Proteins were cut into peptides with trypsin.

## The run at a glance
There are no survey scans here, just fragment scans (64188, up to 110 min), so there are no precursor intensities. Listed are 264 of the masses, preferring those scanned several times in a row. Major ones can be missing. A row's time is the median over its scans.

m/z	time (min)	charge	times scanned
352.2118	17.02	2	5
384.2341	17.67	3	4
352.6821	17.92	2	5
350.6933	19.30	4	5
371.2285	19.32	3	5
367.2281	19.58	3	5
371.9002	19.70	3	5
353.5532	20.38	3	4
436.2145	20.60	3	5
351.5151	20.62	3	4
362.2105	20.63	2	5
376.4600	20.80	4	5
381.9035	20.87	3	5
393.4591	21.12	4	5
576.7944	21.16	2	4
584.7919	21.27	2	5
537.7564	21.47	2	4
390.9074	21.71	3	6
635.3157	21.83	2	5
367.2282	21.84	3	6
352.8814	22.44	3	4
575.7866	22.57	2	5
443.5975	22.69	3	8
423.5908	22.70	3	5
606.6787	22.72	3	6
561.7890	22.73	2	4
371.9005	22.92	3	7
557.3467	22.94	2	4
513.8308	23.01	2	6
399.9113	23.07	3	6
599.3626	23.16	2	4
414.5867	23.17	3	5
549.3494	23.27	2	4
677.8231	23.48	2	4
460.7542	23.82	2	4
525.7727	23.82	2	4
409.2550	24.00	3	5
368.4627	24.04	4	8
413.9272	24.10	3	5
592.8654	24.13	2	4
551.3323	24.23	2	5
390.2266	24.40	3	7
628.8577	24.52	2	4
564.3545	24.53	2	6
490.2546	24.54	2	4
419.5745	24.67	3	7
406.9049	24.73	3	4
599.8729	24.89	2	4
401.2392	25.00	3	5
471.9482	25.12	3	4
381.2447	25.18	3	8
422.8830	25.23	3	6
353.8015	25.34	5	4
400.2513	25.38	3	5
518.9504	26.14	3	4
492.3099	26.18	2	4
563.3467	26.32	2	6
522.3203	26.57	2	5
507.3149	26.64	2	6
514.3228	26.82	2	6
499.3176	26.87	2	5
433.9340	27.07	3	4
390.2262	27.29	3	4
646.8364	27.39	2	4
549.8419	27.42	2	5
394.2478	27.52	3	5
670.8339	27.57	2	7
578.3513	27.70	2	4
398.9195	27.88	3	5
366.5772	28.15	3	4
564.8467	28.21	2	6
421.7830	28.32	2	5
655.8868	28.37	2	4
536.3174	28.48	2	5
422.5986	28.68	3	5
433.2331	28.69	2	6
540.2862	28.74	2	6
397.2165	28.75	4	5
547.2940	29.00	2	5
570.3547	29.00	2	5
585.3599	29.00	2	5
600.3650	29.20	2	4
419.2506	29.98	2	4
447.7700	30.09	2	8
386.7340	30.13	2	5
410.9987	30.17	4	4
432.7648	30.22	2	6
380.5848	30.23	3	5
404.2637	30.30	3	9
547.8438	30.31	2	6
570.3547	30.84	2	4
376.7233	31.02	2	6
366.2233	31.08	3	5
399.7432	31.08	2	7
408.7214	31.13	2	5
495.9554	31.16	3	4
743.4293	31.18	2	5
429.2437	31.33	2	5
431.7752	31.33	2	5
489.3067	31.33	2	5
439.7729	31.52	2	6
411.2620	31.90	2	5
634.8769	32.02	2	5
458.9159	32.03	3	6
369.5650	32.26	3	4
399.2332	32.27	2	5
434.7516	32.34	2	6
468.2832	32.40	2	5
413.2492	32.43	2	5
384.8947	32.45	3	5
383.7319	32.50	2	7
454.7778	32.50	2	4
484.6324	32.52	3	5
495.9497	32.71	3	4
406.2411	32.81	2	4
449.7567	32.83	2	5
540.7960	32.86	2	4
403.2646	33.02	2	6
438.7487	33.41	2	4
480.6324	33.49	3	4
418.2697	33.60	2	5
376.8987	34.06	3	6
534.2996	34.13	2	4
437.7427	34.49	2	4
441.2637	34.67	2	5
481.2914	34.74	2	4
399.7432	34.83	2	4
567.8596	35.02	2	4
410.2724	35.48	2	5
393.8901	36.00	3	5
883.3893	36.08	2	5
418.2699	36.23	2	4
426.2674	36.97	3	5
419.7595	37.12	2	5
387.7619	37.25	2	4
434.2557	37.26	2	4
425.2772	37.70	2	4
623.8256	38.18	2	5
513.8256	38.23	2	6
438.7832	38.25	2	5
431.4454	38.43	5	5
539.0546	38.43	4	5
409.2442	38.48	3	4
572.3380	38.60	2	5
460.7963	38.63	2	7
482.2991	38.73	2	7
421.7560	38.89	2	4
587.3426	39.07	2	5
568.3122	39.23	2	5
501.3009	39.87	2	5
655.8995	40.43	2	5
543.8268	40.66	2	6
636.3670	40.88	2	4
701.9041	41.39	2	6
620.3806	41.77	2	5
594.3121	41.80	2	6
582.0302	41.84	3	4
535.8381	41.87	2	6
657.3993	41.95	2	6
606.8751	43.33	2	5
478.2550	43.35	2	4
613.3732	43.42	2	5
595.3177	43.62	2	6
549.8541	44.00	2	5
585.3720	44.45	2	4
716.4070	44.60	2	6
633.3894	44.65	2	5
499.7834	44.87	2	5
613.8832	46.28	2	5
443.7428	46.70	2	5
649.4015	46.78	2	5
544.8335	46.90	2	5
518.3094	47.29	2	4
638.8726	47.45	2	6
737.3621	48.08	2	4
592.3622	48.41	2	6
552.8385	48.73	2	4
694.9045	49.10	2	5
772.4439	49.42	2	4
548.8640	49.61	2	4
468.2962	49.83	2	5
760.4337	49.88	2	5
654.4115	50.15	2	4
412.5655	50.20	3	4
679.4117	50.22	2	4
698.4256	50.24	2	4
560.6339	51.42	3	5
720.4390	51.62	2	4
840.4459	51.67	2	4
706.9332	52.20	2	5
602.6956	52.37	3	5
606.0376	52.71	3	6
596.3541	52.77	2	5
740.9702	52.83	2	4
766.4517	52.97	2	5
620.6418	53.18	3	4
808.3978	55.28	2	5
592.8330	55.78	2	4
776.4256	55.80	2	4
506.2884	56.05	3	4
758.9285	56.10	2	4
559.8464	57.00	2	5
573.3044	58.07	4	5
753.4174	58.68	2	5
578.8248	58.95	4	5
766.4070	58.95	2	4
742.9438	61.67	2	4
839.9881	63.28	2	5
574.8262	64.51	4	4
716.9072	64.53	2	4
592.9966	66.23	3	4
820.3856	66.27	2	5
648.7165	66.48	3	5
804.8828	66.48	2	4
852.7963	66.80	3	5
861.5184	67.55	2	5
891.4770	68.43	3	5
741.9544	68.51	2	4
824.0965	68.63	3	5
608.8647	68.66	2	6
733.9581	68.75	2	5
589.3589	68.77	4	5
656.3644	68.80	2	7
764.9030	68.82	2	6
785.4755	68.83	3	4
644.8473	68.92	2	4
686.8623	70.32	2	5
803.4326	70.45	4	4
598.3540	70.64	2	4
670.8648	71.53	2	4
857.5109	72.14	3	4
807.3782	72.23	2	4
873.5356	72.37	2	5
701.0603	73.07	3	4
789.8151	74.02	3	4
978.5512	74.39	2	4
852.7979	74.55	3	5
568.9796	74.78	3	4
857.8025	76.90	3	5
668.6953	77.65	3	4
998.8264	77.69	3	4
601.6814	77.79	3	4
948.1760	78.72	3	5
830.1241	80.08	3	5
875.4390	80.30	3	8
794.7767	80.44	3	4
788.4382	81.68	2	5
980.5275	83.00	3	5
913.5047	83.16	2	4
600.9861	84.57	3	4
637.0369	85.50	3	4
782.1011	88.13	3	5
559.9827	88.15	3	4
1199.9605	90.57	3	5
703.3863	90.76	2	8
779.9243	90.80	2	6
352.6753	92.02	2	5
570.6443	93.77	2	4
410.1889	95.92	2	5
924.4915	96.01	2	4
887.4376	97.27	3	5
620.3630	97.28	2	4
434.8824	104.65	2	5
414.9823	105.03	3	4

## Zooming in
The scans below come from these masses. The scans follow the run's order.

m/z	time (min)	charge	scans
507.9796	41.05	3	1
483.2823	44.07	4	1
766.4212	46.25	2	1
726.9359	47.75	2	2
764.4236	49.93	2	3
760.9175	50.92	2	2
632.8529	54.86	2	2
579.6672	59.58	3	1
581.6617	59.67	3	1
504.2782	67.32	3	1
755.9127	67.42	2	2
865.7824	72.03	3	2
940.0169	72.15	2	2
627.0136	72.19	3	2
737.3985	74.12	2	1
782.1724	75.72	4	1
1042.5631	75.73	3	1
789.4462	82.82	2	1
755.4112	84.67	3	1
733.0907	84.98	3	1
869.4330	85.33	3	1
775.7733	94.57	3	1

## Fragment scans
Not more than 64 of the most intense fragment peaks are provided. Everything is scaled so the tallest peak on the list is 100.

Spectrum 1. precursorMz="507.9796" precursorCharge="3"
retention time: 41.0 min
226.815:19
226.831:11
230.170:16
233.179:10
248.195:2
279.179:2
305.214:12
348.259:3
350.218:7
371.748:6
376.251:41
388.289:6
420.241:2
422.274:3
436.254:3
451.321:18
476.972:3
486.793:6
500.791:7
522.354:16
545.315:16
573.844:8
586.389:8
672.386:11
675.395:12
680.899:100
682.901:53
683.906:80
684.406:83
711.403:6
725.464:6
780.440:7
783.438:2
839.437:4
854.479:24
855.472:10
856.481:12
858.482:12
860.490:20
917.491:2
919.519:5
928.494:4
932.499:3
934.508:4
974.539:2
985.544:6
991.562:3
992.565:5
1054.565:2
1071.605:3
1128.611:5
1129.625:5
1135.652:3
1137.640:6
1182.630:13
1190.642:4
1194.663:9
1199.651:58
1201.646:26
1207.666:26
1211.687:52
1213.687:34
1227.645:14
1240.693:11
Leading candidate: (tmtpro)-APLREEAK(tmtpro)
P(correct): 0.90
Not ruled out: nothing close
Peak identities: y1 = 451.321 | y2 = 522.354 | y4 = 780.440 | y7^2 = 573.844 | b1 = 376.251 | b3 = 586.389 | b4^2 = 371.748 | b6^2 = 500.791 | b7 = 1071.605 | y5-17 = 919.519 | b4-17 = 725.464 | a1 = 348.259 | whole tag = 305.214

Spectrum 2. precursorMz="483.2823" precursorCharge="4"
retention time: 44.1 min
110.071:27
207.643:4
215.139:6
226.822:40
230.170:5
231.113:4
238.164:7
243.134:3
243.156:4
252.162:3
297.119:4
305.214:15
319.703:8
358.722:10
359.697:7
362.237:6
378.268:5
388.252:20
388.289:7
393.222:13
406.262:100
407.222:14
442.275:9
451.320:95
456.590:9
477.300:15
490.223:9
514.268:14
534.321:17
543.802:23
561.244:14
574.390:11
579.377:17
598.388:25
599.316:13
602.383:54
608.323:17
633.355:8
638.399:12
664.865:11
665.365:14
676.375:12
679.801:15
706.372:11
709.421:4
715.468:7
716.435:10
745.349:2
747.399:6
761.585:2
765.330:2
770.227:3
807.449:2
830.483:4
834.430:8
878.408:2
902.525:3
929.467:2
Leading candidate: (tmtpro)-TPVLEGQANHQK(tmtpro)
P(correct): 0.99
Not ruled out: nothing close
Peak identities: y1 = 451.320 | y2 = 579.377 | y3 = 716.435 | y3^2 = 358.722 | y4 = 830.483 | y7^2 = 543.802 | y8^2 = 608.323 | y9^2 = 664.865 | b1 = 406.262 | b3 = 602.383 | b4 = 715.468 | b10^2 = 676.375 | y8-18^2 = 599.316 | a1 = 378.268 | a3 = 574.390 | int. LE-28 = 215.139 | int. LE = 243.134 | immonium H = 110.071 | whole tag = 305.214 | y9^2 isotope = 665.365

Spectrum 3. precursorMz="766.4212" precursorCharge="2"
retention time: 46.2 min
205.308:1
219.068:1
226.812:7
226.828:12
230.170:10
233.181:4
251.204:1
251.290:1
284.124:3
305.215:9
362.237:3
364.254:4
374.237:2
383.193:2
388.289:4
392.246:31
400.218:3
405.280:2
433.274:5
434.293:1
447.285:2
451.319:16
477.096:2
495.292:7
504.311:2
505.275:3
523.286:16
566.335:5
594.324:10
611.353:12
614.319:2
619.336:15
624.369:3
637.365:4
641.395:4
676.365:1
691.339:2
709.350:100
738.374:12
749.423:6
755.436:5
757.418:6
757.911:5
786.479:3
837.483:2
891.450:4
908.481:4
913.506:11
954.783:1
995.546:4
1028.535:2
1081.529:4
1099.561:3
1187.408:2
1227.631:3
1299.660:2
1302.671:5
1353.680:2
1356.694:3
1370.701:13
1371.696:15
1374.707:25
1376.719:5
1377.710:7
Leading candidate: (tmtpro)-GAADGTNW(kyn)K(tmtpro)
P(correct): 0.90
Not ruled out: nothing close
Peak identities: y1 = 451.319 | y2 = 641.395 | y3 = 755.436 | y5 = 913.506 | y6 = 1028.535 | y7 = 1099.561 | b1 = 362.237 | b2 = 433.274 | b3 = 504.311 | b4 = 619.336 | b5 = 676.365 | b7 = 891.450 | b8 = 1081.529 | y1-17 = 434.293 | y2-17 = 624.369 | a2 = 405.280 | precursor-18^2 = 757.418 | precursor-17^2 = 757.911 | whole tag = 305.215

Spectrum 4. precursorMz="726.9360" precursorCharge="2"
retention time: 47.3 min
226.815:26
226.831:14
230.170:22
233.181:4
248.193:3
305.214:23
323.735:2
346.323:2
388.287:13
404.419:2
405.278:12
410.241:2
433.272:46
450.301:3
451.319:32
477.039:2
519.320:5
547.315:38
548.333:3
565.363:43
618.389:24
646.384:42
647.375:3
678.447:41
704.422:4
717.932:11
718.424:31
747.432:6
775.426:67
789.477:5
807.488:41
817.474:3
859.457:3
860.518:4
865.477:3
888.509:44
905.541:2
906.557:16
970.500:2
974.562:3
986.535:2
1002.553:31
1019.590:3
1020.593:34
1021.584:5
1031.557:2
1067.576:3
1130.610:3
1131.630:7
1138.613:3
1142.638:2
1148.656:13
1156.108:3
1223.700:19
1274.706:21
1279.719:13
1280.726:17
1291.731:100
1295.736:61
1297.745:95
Leading candidate: (tmtpro)-QNVELNK(tmtpro)
P(correct): 0.99
Not ruled out: nothing close
Peak identities: y1 = 451.319 | y2 = 565.363 | y3 = 678.447 | y4 = 807.488 | y5 = 906.557 | y6 = 1020.593 | b1 = 433.272 | b2 = 547.315 | b3 = 646.384 | b4 = 775.426 | b5 = 888.509 | b6 = 1002.553 | y2-17 = 548.333 | y4-18 = 789.477 | a1 = 405.278 | a2 = 519.320 | a3 = 618.389 | a4 = 747.432 | a5 = 860.518 | a6 = 974.562 | precursor-18^2 = 717.932 | precursor-17^2 = 718.424 | whole tag = 305.214

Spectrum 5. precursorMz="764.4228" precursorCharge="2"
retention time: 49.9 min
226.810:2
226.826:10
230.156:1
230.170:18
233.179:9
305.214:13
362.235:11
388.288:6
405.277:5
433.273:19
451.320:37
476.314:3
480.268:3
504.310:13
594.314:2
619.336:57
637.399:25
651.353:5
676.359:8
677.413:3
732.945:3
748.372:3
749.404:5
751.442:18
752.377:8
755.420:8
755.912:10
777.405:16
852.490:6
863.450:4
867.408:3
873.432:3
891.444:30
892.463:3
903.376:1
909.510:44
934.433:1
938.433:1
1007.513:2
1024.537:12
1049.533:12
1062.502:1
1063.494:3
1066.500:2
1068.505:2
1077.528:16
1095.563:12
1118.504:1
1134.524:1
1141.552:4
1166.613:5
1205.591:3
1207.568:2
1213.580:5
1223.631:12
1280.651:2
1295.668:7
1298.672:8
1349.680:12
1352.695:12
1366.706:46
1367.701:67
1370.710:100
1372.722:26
Relative to scan 3, this peptide measures about 4.00 Da lighter. Recurring here: scan 3's b1, b2, b3, b4, b5, b7 and y1. Moved by the same mass: that scan's b8 to 1077.528, y2 to 637.399, y3 to 751.442, y5 to 909.510, y6 to 1024.537.
Leading candidate: (tmtpro)-GAADGTNWK(tmtpro)
P(correct): 0.99
Not ruled out: nothing close
Peak identities: y1 = 451.320 | y2 = 637.399 | y3 = 751.442 | y4 = 852.490 | y5 = 909.510 | y6 = 1024.537 | y8 = 1166.613 | b1 = 362.235 | b2 = 433.273 | b3 = 504.310 | b4 = 619.336 | b5 = 676.359 | b6 = 777.405 | b7 = 891.444 | b8 = 1077.528 | y6-17 = 1007.513 | b7-18 = 873.432 | a2 = 405.277 | a3 = 476.314 | a7 = 863.450 | a8 = 1049.533 | precursor-18^2 = 755.420 | precursor-17^2 = 755.912 | whole tag = 305.214

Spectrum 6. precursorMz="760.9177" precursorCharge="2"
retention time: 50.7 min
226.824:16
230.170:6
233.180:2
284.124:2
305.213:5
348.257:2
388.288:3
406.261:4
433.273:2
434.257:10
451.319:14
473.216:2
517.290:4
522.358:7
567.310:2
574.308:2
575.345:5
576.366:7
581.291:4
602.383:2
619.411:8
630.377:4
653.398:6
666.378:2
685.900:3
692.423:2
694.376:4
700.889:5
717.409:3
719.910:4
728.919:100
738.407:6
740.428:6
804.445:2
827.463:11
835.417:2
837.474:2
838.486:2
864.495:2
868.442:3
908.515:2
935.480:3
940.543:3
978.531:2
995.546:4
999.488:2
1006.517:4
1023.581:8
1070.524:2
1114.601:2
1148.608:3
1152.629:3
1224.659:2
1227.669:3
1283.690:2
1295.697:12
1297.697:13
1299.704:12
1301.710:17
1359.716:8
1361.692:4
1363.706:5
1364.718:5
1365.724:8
Leading candidate: (tmtpro)-EM(ox)ISSMAK(tmtpro)
P(correct): 0.99
Not ruled out: nothing close
Peak identities: y1 = 451.319 | y2 = 522.358 | y3 = 653.398 | y4 = 740.428 | y5 = 827.463 | y6 = 940.543 | b1 = 434.257 | b2 = 581.291 | b3 = 694.376 | b5 = 868.442 | b6 = 999.488 | b7 = 1070.524 | y7-64 = 1023.581 | b3-64 = 630.377 | b4-64 = 717.409 | b5-64 = 804.445 | b6-64 = 935.480 | b7-64 = 1006.517 | a1 = 406.261 | a3 = 666.378 | precursor-64^2 = 728.919 | whole tag = 305.213

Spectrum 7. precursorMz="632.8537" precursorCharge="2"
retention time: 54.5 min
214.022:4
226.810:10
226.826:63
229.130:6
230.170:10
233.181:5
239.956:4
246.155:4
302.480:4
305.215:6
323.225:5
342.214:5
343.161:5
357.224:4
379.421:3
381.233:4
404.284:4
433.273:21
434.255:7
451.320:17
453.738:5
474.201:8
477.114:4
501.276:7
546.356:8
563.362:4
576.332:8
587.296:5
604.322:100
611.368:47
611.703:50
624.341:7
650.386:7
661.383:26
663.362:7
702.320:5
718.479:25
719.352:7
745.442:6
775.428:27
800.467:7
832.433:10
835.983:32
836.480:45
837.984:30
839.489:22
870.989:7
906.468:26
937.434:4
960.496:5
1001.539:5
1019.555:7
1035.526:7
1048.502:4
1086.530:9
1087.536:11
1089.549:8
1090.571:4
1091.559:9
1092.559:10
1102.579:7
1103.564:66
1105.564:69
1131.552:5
Leading candidate: (tmtpro)-QIDNMIAR
P(correct): 0.99
Not ruled out: nothing close
Peak identities: y2 = 246.155 | y5 = 604.322 | y6 = 719.352 | y7 = 832.433 | b1 = 433.273 | b2 = 546.356 | b3 = 661.383 | b4 = 775.428 | b5 = 906.468 | b6 = 1019.555 | y2-17 = 229.130 | y3-17 = 342.214 | y5-17 = 587.296 | y6-17 = 702.320 | b6-18 = 1001.539 | precursor-17^2 = 624.341 | int. IDN = 343.161 | int. IDNM = 474.201 | whole tag = 305.215

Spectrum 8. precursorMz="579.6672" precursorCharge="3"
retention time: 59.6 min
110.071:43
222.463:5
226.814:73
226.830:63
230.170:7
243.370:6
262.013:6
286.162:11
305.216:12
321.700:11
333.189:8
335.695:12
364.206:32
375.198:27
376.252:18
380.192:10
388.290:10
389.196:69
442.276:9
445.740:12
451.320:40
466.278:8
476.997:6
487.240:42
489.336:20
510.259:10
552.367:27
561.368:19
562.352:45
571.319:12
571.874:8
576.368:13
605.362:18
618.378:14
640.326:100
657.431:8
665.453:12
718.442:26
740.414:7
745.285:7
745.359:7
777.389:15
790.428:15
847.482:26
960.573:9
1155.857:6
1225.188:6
Leading candidate: (tmtpro)-HEVGMDVLTK(tmtpro)
P(correct): 0.99
Not ruled out: nothing close
Peak identities: y1 = 451.320 | y2 = 552.367 | y3 = 665.453 | b1 = 442.276 | b2 = 571.319 | b2^2 = 286.162 | b3^2 = 335.695 | b4^2 = 364.206 | b6^2 = 487.240 | immonium H = 110.071 | whole tag = 305.216

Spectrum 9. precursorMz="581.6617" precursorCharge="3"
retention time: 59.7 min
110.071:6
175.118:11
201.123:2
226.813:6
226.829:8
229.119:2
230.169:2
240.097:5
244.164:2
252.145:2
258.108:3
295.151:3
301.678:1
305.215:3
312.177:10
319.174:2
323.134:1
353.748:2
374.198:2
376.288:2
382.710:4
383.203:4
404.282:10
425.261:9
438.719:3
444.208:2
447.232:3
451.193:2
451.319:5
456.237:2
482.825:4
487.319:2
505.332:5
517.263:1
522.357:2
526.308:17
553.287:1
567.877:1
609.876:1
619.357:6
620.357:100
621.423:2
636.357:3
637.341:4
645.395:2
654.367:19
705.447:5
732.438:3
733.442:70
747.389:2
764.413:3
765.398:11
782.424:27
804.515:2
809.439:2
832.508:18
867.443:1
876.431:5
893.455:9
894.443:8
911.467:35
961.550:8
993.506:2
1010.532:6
Leading candidate: (tmtpro)-VTDLVEQQTLHR
P(correct): 0.99
Not ruled out: nothing close
Peak identities: y1 = 175.118 | y2 = 312.177 | y3 = 425.261 | y4 = 526.308 | y5 = 654.367 | y6 = 782.424 | y7 = 911.467 | y7^2 = 456.237 | y8 = 1010.532 | b1 = 404.282 | b2 = 505.332 | b3 = 620.357 | b4 = 733.442 | b5 = 832.508 | b6 = 961.550 | y2-17 = 295.151 | y5-18 = 636.357 | y5-17 = 637.341 | y5-17^2 = 319.174 | y6-18 = 764.413 | y6-17 = 765.398 | y6-18^2 = 382.710 | y6-17^2 = 383.203 | y7-18 = 893.455 | y7-17 = 894.443 | y7-18^2 = 447.232 | y8-17 = 993.506 | b2-18 = 487.319 | a1 = 376.288 | a4 = 705.447 | a5 = 804.515 | int. DL-28 = 201.123 | int. DL = 229.119 | int. EQ-18 = 240.097 | int. EQ = 258.108 | immonium H = 110.071 | whole tag = 305.215

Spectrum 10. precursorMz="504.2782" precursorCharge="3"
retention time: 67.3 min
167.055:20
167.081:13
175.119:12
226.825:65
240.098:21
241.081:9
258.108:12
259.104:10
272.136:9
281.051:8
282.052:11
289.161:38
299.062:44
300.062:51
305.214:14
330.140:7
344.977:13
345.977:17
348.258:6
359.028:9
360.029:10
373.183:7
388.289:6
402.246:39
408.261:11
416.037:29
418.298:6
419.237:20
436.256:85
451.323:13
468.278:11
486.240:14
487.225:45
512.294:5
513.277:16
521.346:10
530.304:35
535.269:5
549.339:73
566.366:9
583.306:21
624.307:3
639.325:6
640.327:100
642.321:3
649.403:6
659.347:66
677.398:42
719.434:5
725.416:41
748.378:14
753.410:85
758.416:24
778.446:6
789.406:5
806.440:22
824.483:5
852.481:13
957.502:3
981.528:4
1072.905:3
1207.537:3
Leading candidate: (tmtpro)-YDGLVEQLGGR
P(correct): 0.99
Not ruled out: nothing close
Peak identities: y1 = 175.119 | y3 = 289.161 | y4 = 402.246 | y5 = 530.304 | y6 = 659.347 | y7 = 758.416 | y8^2 = 436.256 | b1 = 468.278 | b2 = 583.306 | b3 = 640.327 | b4 = 753.410 | b5 = 852.481 | b6 = 981.528 | y3-17 = 272.136 | y5-17 = 513.277 | y6-17 = 642.321 | a4 = 725.416 | a5 = 824.483 | int. EQ-18 = 240.098 | int. EQ = 258.108 | whole tag = 305.214

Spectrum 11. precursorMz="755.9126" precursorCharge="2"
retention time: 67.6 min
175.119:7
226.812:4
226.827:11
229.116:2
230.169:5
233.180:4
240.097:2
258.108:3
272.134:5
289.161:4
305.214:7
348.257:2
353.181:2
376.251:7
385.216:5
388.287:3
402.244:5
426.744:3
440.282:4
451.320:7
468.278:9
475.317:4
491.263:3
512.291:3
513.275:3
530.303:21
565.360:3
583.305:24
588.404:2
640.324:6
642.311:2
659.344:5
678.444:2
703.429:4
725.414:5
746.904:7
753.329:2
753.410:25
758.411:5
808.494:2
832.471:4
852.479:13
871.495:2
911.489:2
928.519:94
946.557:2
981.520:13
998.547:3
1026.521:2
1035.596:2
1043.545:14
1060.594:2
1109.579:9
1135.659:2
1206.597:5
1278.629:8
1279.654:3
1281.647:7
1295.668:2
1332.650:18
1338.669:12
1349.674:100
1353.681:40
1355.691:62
Same neutral mass as scan 10, at another charge and at about the same time. Shared peaks include scan 10's b5, b6, y1, y3, y4, y5, y6 and y7.
Leading candidate: (tmtpro)-YDGLVEQLGGR
P(correct): 0.99
Not ruled out: nothing close
Peak identities: y1 = 175.119 | y3 = 289.161 | y4 = 402.244 | y5 = 530.303 | y6 = 659.344 | y7 = 758.411 | y8 = 871.495 | y9 = 928.519 | y10 = 1043.545 | b1 = 468.278 | b2 = 583.305 | b3 = 640.324 | b4 = 753.410 | b5 = 852.479 | b6 = 981.520 | b7 = 1109.579 | y3-17 = 272.134 | y4-17 = 385.216 | y5-17 = 513.275 | y6-17 = 642.311 | y9-17 = 911.489 | y10-17 = 1026.521 | a1 = 440.282 | a4 = 725.414 | precursor-18^2 = 746.904 | int. VE = 229.116 | int. EQ-18 = 240.097 | int. EQ = 258.108 | whole tag = 305.214
Probable co-eluting peptide: (tmtpro)-AVLDELNK(tmtpro)/2 at m/z 755.46, with y1 = 451.320 | b2 = 475.317 | y2 = 565.360 | b3 = 588.404 | y3 = 678.444 | b4 = 703.429 | b5 = 832.471 | y6 = 1035.596

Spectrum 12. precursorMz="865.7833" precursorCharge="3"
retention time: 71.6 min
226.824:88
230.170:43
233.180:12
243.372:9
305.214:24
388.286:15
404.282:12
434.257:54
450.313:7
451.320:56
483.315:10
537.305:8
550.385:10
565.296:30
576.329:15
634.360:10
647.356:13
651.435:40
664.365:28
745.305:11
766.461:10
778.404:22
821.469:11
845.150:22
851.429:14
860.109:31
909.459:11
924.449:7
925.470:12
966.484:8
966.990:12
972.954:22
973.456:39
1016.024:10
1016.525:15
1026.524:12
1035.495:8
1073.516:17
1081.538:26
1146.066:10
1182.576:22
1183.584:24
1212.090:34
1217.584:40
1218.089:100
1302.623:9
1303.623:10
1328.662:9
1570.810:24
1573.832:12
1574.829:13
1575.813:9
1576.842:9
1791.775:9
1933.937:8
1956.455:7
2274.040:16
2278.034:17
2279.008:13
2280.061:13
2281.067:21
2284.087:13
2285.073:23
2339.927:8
Leading candidate: (tmtpro)-EMVNFTFEQNREDSLK(tmtpro)
P(correct): 0.99
Not ruled out: nothing close
Peak identities: y1 = 451.320 | y3 = 651.435 | y4 = 766.461 | y8^2 = 647.356 | y12^2 = 909.459 | y13^2 = 966.484 | y14^2 = 1016.024 | y15^2 = 1081.538 | b1 = 434.257 | b2 = 565.296 | b3 = 664.365 | b4 = 778.404 | b5 = 925.470 | b6 = 1026.524 | b8 = 1302.623 | b13^2 = 972.954 | a2 = 537.305 | precursor-17^3 = 860.109 | whole tag = 305.214 | y13^2 isotope = 966.990 | b13^2 isotope = 973.456 | y14^2 isotope = 1016.525 | b8 isotope = 1303.623

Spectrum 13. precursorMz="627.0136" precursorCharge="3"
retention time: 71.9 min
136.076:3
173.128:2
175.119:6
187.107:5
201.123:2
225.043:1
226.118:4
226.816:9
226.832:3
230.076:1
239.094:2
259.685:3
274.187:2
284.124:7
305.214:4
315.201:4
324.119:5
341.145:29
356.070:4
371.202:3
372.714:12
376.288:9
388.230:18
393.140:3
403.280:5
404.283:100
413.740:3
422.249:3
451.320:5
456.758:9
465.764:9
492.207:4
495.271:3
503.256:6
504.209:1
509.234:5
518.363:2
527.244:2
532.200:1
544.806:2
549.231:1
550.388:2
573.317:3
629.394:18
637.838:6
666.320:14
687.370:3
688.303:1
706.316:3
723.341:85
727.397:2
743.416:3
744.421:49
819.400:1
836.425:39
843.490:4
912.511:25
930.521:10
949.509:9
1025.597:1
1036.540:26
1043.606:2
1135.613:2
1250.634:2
Leading candidate: (tmtpro)-VPQDVSLIGYDNVR
P(correct): 0.99
Not ruled out: nothing close
Peak identities: y1 = 175.119 | y2 = 274.187 | y3 = 388.230 | y4 = 503.256 | y5 = 666.320 | y6 = 723.341 | y7 = 836.425 | y8 = 949.509 | y9 = 1036.540 | y10 = 1135.613 | y11 = 1250.634 | b1 = 404.283 | b3 = 629.394 | b4 = 744.421 | b5 = 843.490 | b6 = 930.521 | b7 = 1043.606 | y3-17 = 371.202 | y6-17 = 706.316 | y7-17 = 819.400 | b4-17 = 727.397 | b6-18 = 912.511 | b7-18 = 1025.597 | a1 = 376.288 | int. SL-28 = 173.128 | int. VS = 187.107 | int. SL = 201.123 | int. PQ = 226.118 | int. DN = 230.076 | int. PQD = 341.145 | int. YDN = 393.140 | int. YDNV = 492.207 | int. PQDVS = 527.244 | immonium Y = 136.076 | whole tag = 305.214

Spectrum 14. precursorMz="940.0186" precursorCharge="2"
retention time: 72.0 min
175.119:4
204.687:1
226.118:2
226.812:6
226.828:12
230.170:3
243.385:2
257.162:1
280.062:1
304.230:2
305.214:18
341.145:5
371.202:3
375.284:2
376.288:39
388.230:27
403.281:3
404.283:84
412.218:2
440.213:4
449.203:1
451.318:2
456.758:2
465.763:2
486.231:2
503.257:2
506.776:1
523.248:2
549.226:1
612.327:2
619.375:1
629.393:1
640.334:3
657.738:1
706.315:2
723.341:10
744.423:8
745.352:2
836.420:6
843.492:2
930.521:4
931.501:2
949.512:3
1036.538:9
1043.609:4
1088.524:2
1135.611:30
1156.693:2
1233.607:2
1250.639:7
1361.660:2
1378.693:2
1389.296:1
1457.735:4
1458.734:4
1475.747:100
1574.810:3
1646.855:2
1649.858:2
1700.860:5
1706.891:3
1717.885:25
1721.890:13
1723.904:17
Same neutral mass as scan 13, at another charge and at about the same time. Recurring here: scan 13's y3, y4, y6, y7, y8, y9, y10 and y11.
Leading candidate: (tmtpro)-VPQDVSLIGYDNVR
P(correct): 0.99
Not ruled out: nothing close
Peak identities: y1 = 175.119 | y3 = 388.230 | y4 = 503.257 | y6 = 723.341 | y7 = 836.420 | y8 = 949.512 | y9 = 1036.538 | y10 = 1135.611 | y11 = 1250.639 | y12 = 1378.693 | y13 = 1475.747 | b1 = 404.283 | b3 = 629.393 | b4 = 744.423 | b5 = 843.492 | b6 = 930.521 | b7 = 1043.609 | b8 = 1156.693 | y2-17 = 257.162 | y3-17 = 371.202 | y4-17 = 486.231 | y6-17 = 706.315 | y11-17 = 1233.607 | y12-17 = 1361.660 | y13-18 = 1457.735 | y13-17 = 1458.734 | a1 = 376.288 | precursor-17^2 = 931.501 | int. PQ = 226.118 | int. PQD = 341.145 | int. PQDV = 440.213 | int. IGYD = 449.203 | int. PQDVSL = 640.334 | whole tag = 305.214

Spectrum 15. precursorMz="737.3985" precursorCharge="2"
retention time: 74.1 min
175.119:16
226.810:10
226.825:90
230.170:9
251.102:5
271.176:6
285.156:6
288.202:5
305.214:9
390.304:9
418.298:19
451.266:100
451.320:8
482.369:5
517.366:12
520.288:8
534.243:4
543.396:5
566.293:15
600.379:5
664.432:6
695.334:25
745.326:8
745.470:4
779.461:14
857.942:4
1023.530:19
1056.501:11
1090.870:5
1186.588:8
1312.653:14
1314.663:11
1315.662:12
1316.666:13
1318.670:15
Leading candidate: (tmtpro)-IVFDEN(deam)YIR
P(correct): 0.99
Not ruled out: nothing close
Peak identities: y1 = 175.119 | y2 = 288.202 | y3 = 451.266 | y4 = 566.293 | y5 = 695.334 | y8 = 1056.501 | b1 = 418.298 | b2 = 517.366 | b3 = 664.432 | b4 = 779.461 | b6 = 1023.530 | b7 = 1186.588 | y2-17 = 271.176 | a1 = 390.304 | whole tag = 305.214

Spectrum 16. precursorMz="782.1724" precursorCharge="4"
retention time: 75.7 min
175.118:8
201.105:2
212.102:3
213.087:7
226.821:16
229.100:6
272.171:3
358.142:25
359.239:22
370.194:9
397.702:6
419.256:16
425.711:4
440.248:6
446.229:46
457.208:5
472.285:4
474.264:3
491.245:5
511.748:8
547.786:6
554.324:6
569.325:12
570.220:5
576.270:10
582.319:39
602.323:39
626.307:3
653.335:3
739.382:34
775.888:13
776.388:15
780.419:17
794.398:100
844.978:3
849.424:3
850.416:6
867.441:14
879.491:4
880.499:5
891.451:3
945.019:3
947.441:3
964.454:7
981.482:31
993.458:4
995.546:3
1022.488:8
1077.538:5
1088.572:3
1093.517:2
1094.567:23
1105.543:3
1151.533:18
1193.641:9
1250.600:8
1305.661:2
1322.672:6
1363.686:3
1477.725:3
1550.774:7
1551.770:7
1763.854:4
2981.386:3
Leading candidate: (tmtpro)-YTPNVADATEAQIQQATK(tmtpro)DSIPR
P(correct): 0.90
Not ruled out: nothing close
Peak identities: y1 = 175.118 | y2 = 272.171 | y4 = 472.285 | y12^2 = 844.978 | y13^2 = 880.499 | y14^2 = 945.019 | y15^2 = 995.546 | y17^2 = 1088.572 | b2 = 569.325 | b4 = 780.419 | b5 = 879.491
Probable co-eluting peptide: (tmtpro)-NYPDPMEVLNQHGADALR/3 at m/z 782.06, with y3 = 359.239 | y4 = 474.264 | b2 = 582.319 | y6 = 602.323 | y7 = 739.382 | b4 = 794.398 | y8 = 867.441 | b5 = 891.451 | y9 = 981.482 | b6 = 1022.488 | y10 = 1094.567 | b7 = 1151.533 | y11 = 1193.641 | b8 = 1250.600 | y12 = 1322.672 | b9 = 1363.686 | b10 = 1477.725 | y14 = 1550.774

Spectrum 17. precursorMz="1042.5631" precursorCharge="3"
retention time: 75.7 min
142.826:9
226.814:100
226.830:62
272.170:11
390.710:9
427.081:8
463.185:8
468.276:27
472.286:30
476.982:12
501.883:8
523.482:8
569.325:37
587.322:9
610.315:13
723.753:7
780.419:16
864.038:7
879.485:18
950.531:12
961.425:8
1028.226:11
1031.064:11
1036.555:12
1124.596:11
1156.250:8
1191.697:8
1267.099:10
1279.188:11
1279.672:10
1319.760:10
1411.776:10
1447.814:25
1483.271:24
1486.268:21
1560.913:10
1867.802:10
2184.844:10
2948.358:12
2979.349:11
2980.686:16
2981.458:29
The same neutral mass as scan 16, in a different charge state and at about the same time. The peaks in common include scan 16's b2, b4, b5, y2 and y4.
Leading candidate: (tmtpro)-YTPNVADATEAQIQQATK(tmtpro)DSIPR
P(correct): 0.99
Not ruled out: nothing close
Peak identities: y2 = 272.170 | y4 = 472.286 | y5 = 587.322 | y8 = 1191.697 | y9 = 1319.760 | y10 = 1447.814 | y11 = 1560.913 | y16^2 = 1031.064 | y21^2 = 1279.188 | b1 = 468.276 | b2 = 569.325 | b4 = 780.419 | b5 = 879.485 | b6 = 950.531 | precursor-18^3 = 1036.555

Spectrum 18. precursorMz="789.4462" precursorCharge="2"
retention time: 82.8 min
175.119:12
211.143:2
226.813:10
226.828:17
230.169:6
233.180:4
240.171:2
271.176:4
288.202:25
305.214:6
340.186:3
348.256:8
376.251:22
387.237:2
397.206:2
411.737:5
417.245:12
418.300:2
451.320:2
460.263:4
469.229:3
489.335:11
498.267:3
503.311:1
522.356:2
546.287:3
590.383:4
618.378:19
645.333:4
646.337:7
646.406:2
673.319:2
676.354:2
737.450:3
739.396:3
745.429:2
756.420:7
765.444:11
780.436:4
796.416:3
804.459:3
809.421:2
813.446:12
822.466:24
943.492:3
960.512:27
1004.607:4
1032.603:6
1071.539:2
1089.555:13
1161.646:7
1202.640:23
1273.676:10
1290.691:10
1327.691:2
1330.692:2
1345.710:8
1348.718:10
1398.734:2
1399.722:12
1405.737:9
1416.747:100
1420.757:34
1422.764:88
Leading candidate: (tmtpro)-ALEFGPIEELR
P(correct): 0.99
Not ruled out: nothing close
Peak identities: y1 = 175.119 | y2 = 288.202 | y3 = 417.245 | y4 = 546.287 | y6 = 756.420 | y7 = 813.446 | y8 = 960.512 | y9 = 1089.555 | y10 = 1202.640 | b1 = 376.251 | b2 = 489.335 | b3 = 618.378 | b4 = 765.444 | b5 = 822.466 | b7 = 1032.603 | b8 = 1161.646 | b9 = 1290.691 | y2-17 = 271.176 | y6-17 = 739.396 | y7-17 = 796.416 | y8-17 = 943.492 | y9-18 = 1071.539 | b5-18 = 804.459 | a1 = 348.256 | a3 = 590.383 | a4 = 737.450 | a7 = 1004.607 | precursor-18^2 = 780.436 | int. PI = 211.143 | int. PIE = 340.186 | int. GPIE = 397.206 | int. PIEE = 469.229 | whole tag = 305.214

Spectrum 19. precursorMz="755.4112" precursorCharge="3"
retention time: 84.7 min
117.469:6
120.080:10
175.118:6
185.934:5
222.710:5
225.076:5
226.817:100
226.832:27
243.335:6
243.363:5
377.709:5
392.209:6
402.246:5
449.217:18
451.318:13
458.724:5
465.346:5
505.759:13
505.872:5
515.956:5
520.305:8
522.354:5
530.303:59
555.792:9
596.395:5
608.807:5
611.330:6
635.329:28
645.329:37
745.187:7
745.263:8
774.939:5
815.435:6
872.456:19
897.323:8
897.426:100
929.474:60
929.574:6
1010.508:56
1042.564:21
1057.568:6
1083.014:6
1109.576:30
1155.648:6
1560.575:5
Leading candidate: (tmtpro)-SQDFDLVIIGGGIN(deam)GAGVAR
P(correct): 0.99
Not ruled out: nothing close
Peak identities: y1 = 175.118 | y4 = 402.246 | y6 = 530.303 | y7 = 645.329 | y9 = 815.435 | y10 = 872.456 | y11 = 929.474 | y12 = 1042.564 | y13 = 1155.648 | b2 = 520.305 | b3 = 635.329 | b5 = 897.426 | b6 = 1010.508 | b7 = 1109.576 | immonium F = 120.080

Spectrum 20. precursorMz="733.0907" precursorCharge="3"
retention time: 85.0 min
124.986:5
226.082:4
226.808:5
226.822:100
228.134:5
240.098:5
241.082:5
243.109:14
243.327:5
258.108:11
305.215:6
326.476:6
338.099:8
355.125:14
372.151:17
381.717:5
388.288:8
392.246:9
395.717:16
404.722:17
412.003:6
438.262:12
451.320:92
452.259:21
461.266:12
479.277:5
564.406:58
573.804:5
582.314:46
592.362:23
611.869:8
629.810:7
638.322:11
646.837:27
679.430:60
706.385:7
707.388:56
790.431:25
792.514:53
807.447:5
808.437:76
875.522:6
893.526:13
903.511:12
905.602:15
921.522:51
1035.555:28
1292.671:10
Leading candidate: (tmtpro)-SSLDTLNQEILDIK(tmtpro)
P(correct): 0.99
Not ruled out: nothing close
Peak identities: y1 = 451.320 | y2 = 564.406 | y3 = 679.430 | y4 = 792.514 | y5 = 905.602 | y13^2 = 903.511 | b1 = 392.246 | b2 = 479.277 | b3 = 592.362 | b4 = 707.388 | b5 = 808.437 | b6 = 921.522 | b7 = 1035.555 | b9 = 1292.671 | b2-18 = 461.266 | b5-18 = 790.431 | a6 = 893.526 | int. LN = 228.134 | int. QE-18 = 240.098 | int. NQ = 243.109 | int. QE = 258.108 | int. NQE = 372.151 | whole tag = 305.215

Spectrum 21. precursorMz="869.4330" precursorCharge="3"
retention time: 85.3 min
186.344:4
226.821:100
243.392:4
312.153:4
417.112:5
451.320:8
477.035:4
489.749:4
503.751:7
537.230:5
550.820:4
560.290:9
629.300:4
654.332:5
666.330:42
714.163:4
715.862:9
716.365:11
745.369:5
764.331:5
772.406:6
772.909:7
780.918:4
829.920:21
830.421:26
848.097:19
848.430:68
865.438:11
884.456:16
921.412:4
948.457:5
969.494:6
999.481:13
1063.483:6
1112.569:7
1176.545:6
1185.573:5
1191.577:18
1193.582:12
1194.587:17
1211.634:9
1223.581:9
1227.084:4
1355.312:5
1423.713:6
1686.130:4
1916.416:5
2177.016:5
Leading candidate: (tmtpro)-WDRDELPDVIDALANEM(ox)QR
P(correct): 0.90
Not ruled out: nothing close
Peak identities: y6 = 764.331 | y8 = 948.457 | y9 = 1063.483 | b5^2 = 503.751 | b6^2 = 560.290 | b8^2 = 666.330 | b9^2 = 715.862 | b10^2 = 772.406 | b11^2 = 829.920 | b12^2 = 865.438 | y5-64 = 629.300 | y8-64 = 884.456 | y9-64 = 999.481 | y10-64 = 1112.569 | y11-64 = 1211.634 | y13-64 = 1423.713 | precursor-64^3 = 848.097 | int. PDV = 312.153 | b9^2 isotope = 716.365 | b10^2 isotope = 772.909 | b11^2 isotope = 830.421

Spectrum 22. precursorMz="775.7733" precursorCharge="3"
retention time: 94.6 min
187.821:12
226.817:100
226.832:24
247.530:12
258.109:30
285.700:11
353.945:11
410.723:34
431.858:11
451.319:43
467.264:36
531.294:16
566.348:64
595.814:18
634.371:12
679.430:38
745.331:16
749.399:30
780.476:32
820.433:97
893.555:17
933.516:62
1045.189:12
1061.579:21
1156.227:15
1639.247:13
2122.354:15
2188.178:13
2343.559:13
Leading candidate: (tmtpro)-TVEDALQELELTLDK(tmtpro)
P(correct): 0.99
Not ruled out: nothing close
Peak identities: y1 = 451.319 | y2 = 566.348 | y3 = 679.430 | y4 = 780.476 | y5 = 893.555 | b3 = 634.371 | b4 = 749.399 | b5 = 820.433 | b6 = 933.516 | b7 = 1061.579 | int. QE = 258.109

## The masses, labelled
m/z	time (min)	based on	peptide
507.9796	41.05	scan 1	(tmtpro)-APLREEAK(tmtpro)
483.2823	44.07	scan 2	(tmtpro)-TPVLEGQANHQK(tmtpro)
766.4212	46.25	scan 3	(tmtpro)-GAADGTNW(kyn)K(tmtpro)
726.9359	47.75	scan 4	(tmtpro)-QNVELNK(tmtpro)
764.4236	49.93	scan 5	(tmtpro)-GAADGTNWK(tmtpro)
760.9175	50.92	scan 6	(tmtpro)-EM(ox)ISSMAK(tmtpro)
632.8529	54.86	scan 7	(tmtpro)-QIDNMIAR
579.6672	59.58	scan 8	(tmtpro)-HEVGMDVLTK(tmtpro)
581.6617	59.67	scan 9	(tmtpro)-VTDLVEQQTLHR
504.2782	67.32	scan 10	(tmtpro)-YDGLVEQLGGR
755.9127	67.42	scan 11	(tmtpro)-YDGLVEQLGGR
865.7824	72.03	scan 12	(tmtpro)-EMVNFTFEQNREDSLK(tmtpro)
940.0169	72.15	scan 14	(tmtpro)-VPQDVSLIGYDNVR
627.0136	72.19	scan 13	(tmtpro)-VPQDVSLIGYDNVR
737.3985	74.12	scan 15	(tmtpro)-IVFDEN(deam)YIR
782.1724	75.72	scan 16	(tmtpro)-YTPNVADATEAQIQQATK(tmtpro)DSIPR
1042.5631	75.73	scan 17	(tmtpro)-YTPNVADATEAQIQQATK(tmtpro)DSIPR
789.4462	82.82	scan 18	(tmtpro)-ALEFGPIEELR
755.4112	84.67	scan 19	(tmtpro)-SQDFDLVIIGGGIN(deam)GAGVAR
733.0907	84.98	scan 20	(tmtpro)-SSLDTLNQEILDIK(tmtpro)
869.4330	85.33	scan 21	(tmtpro)-WDRDELPDVIDALANEM(ox)QR
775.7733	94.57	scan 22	(tmtpro)-TVEDALQELELTLDK(tmtpro)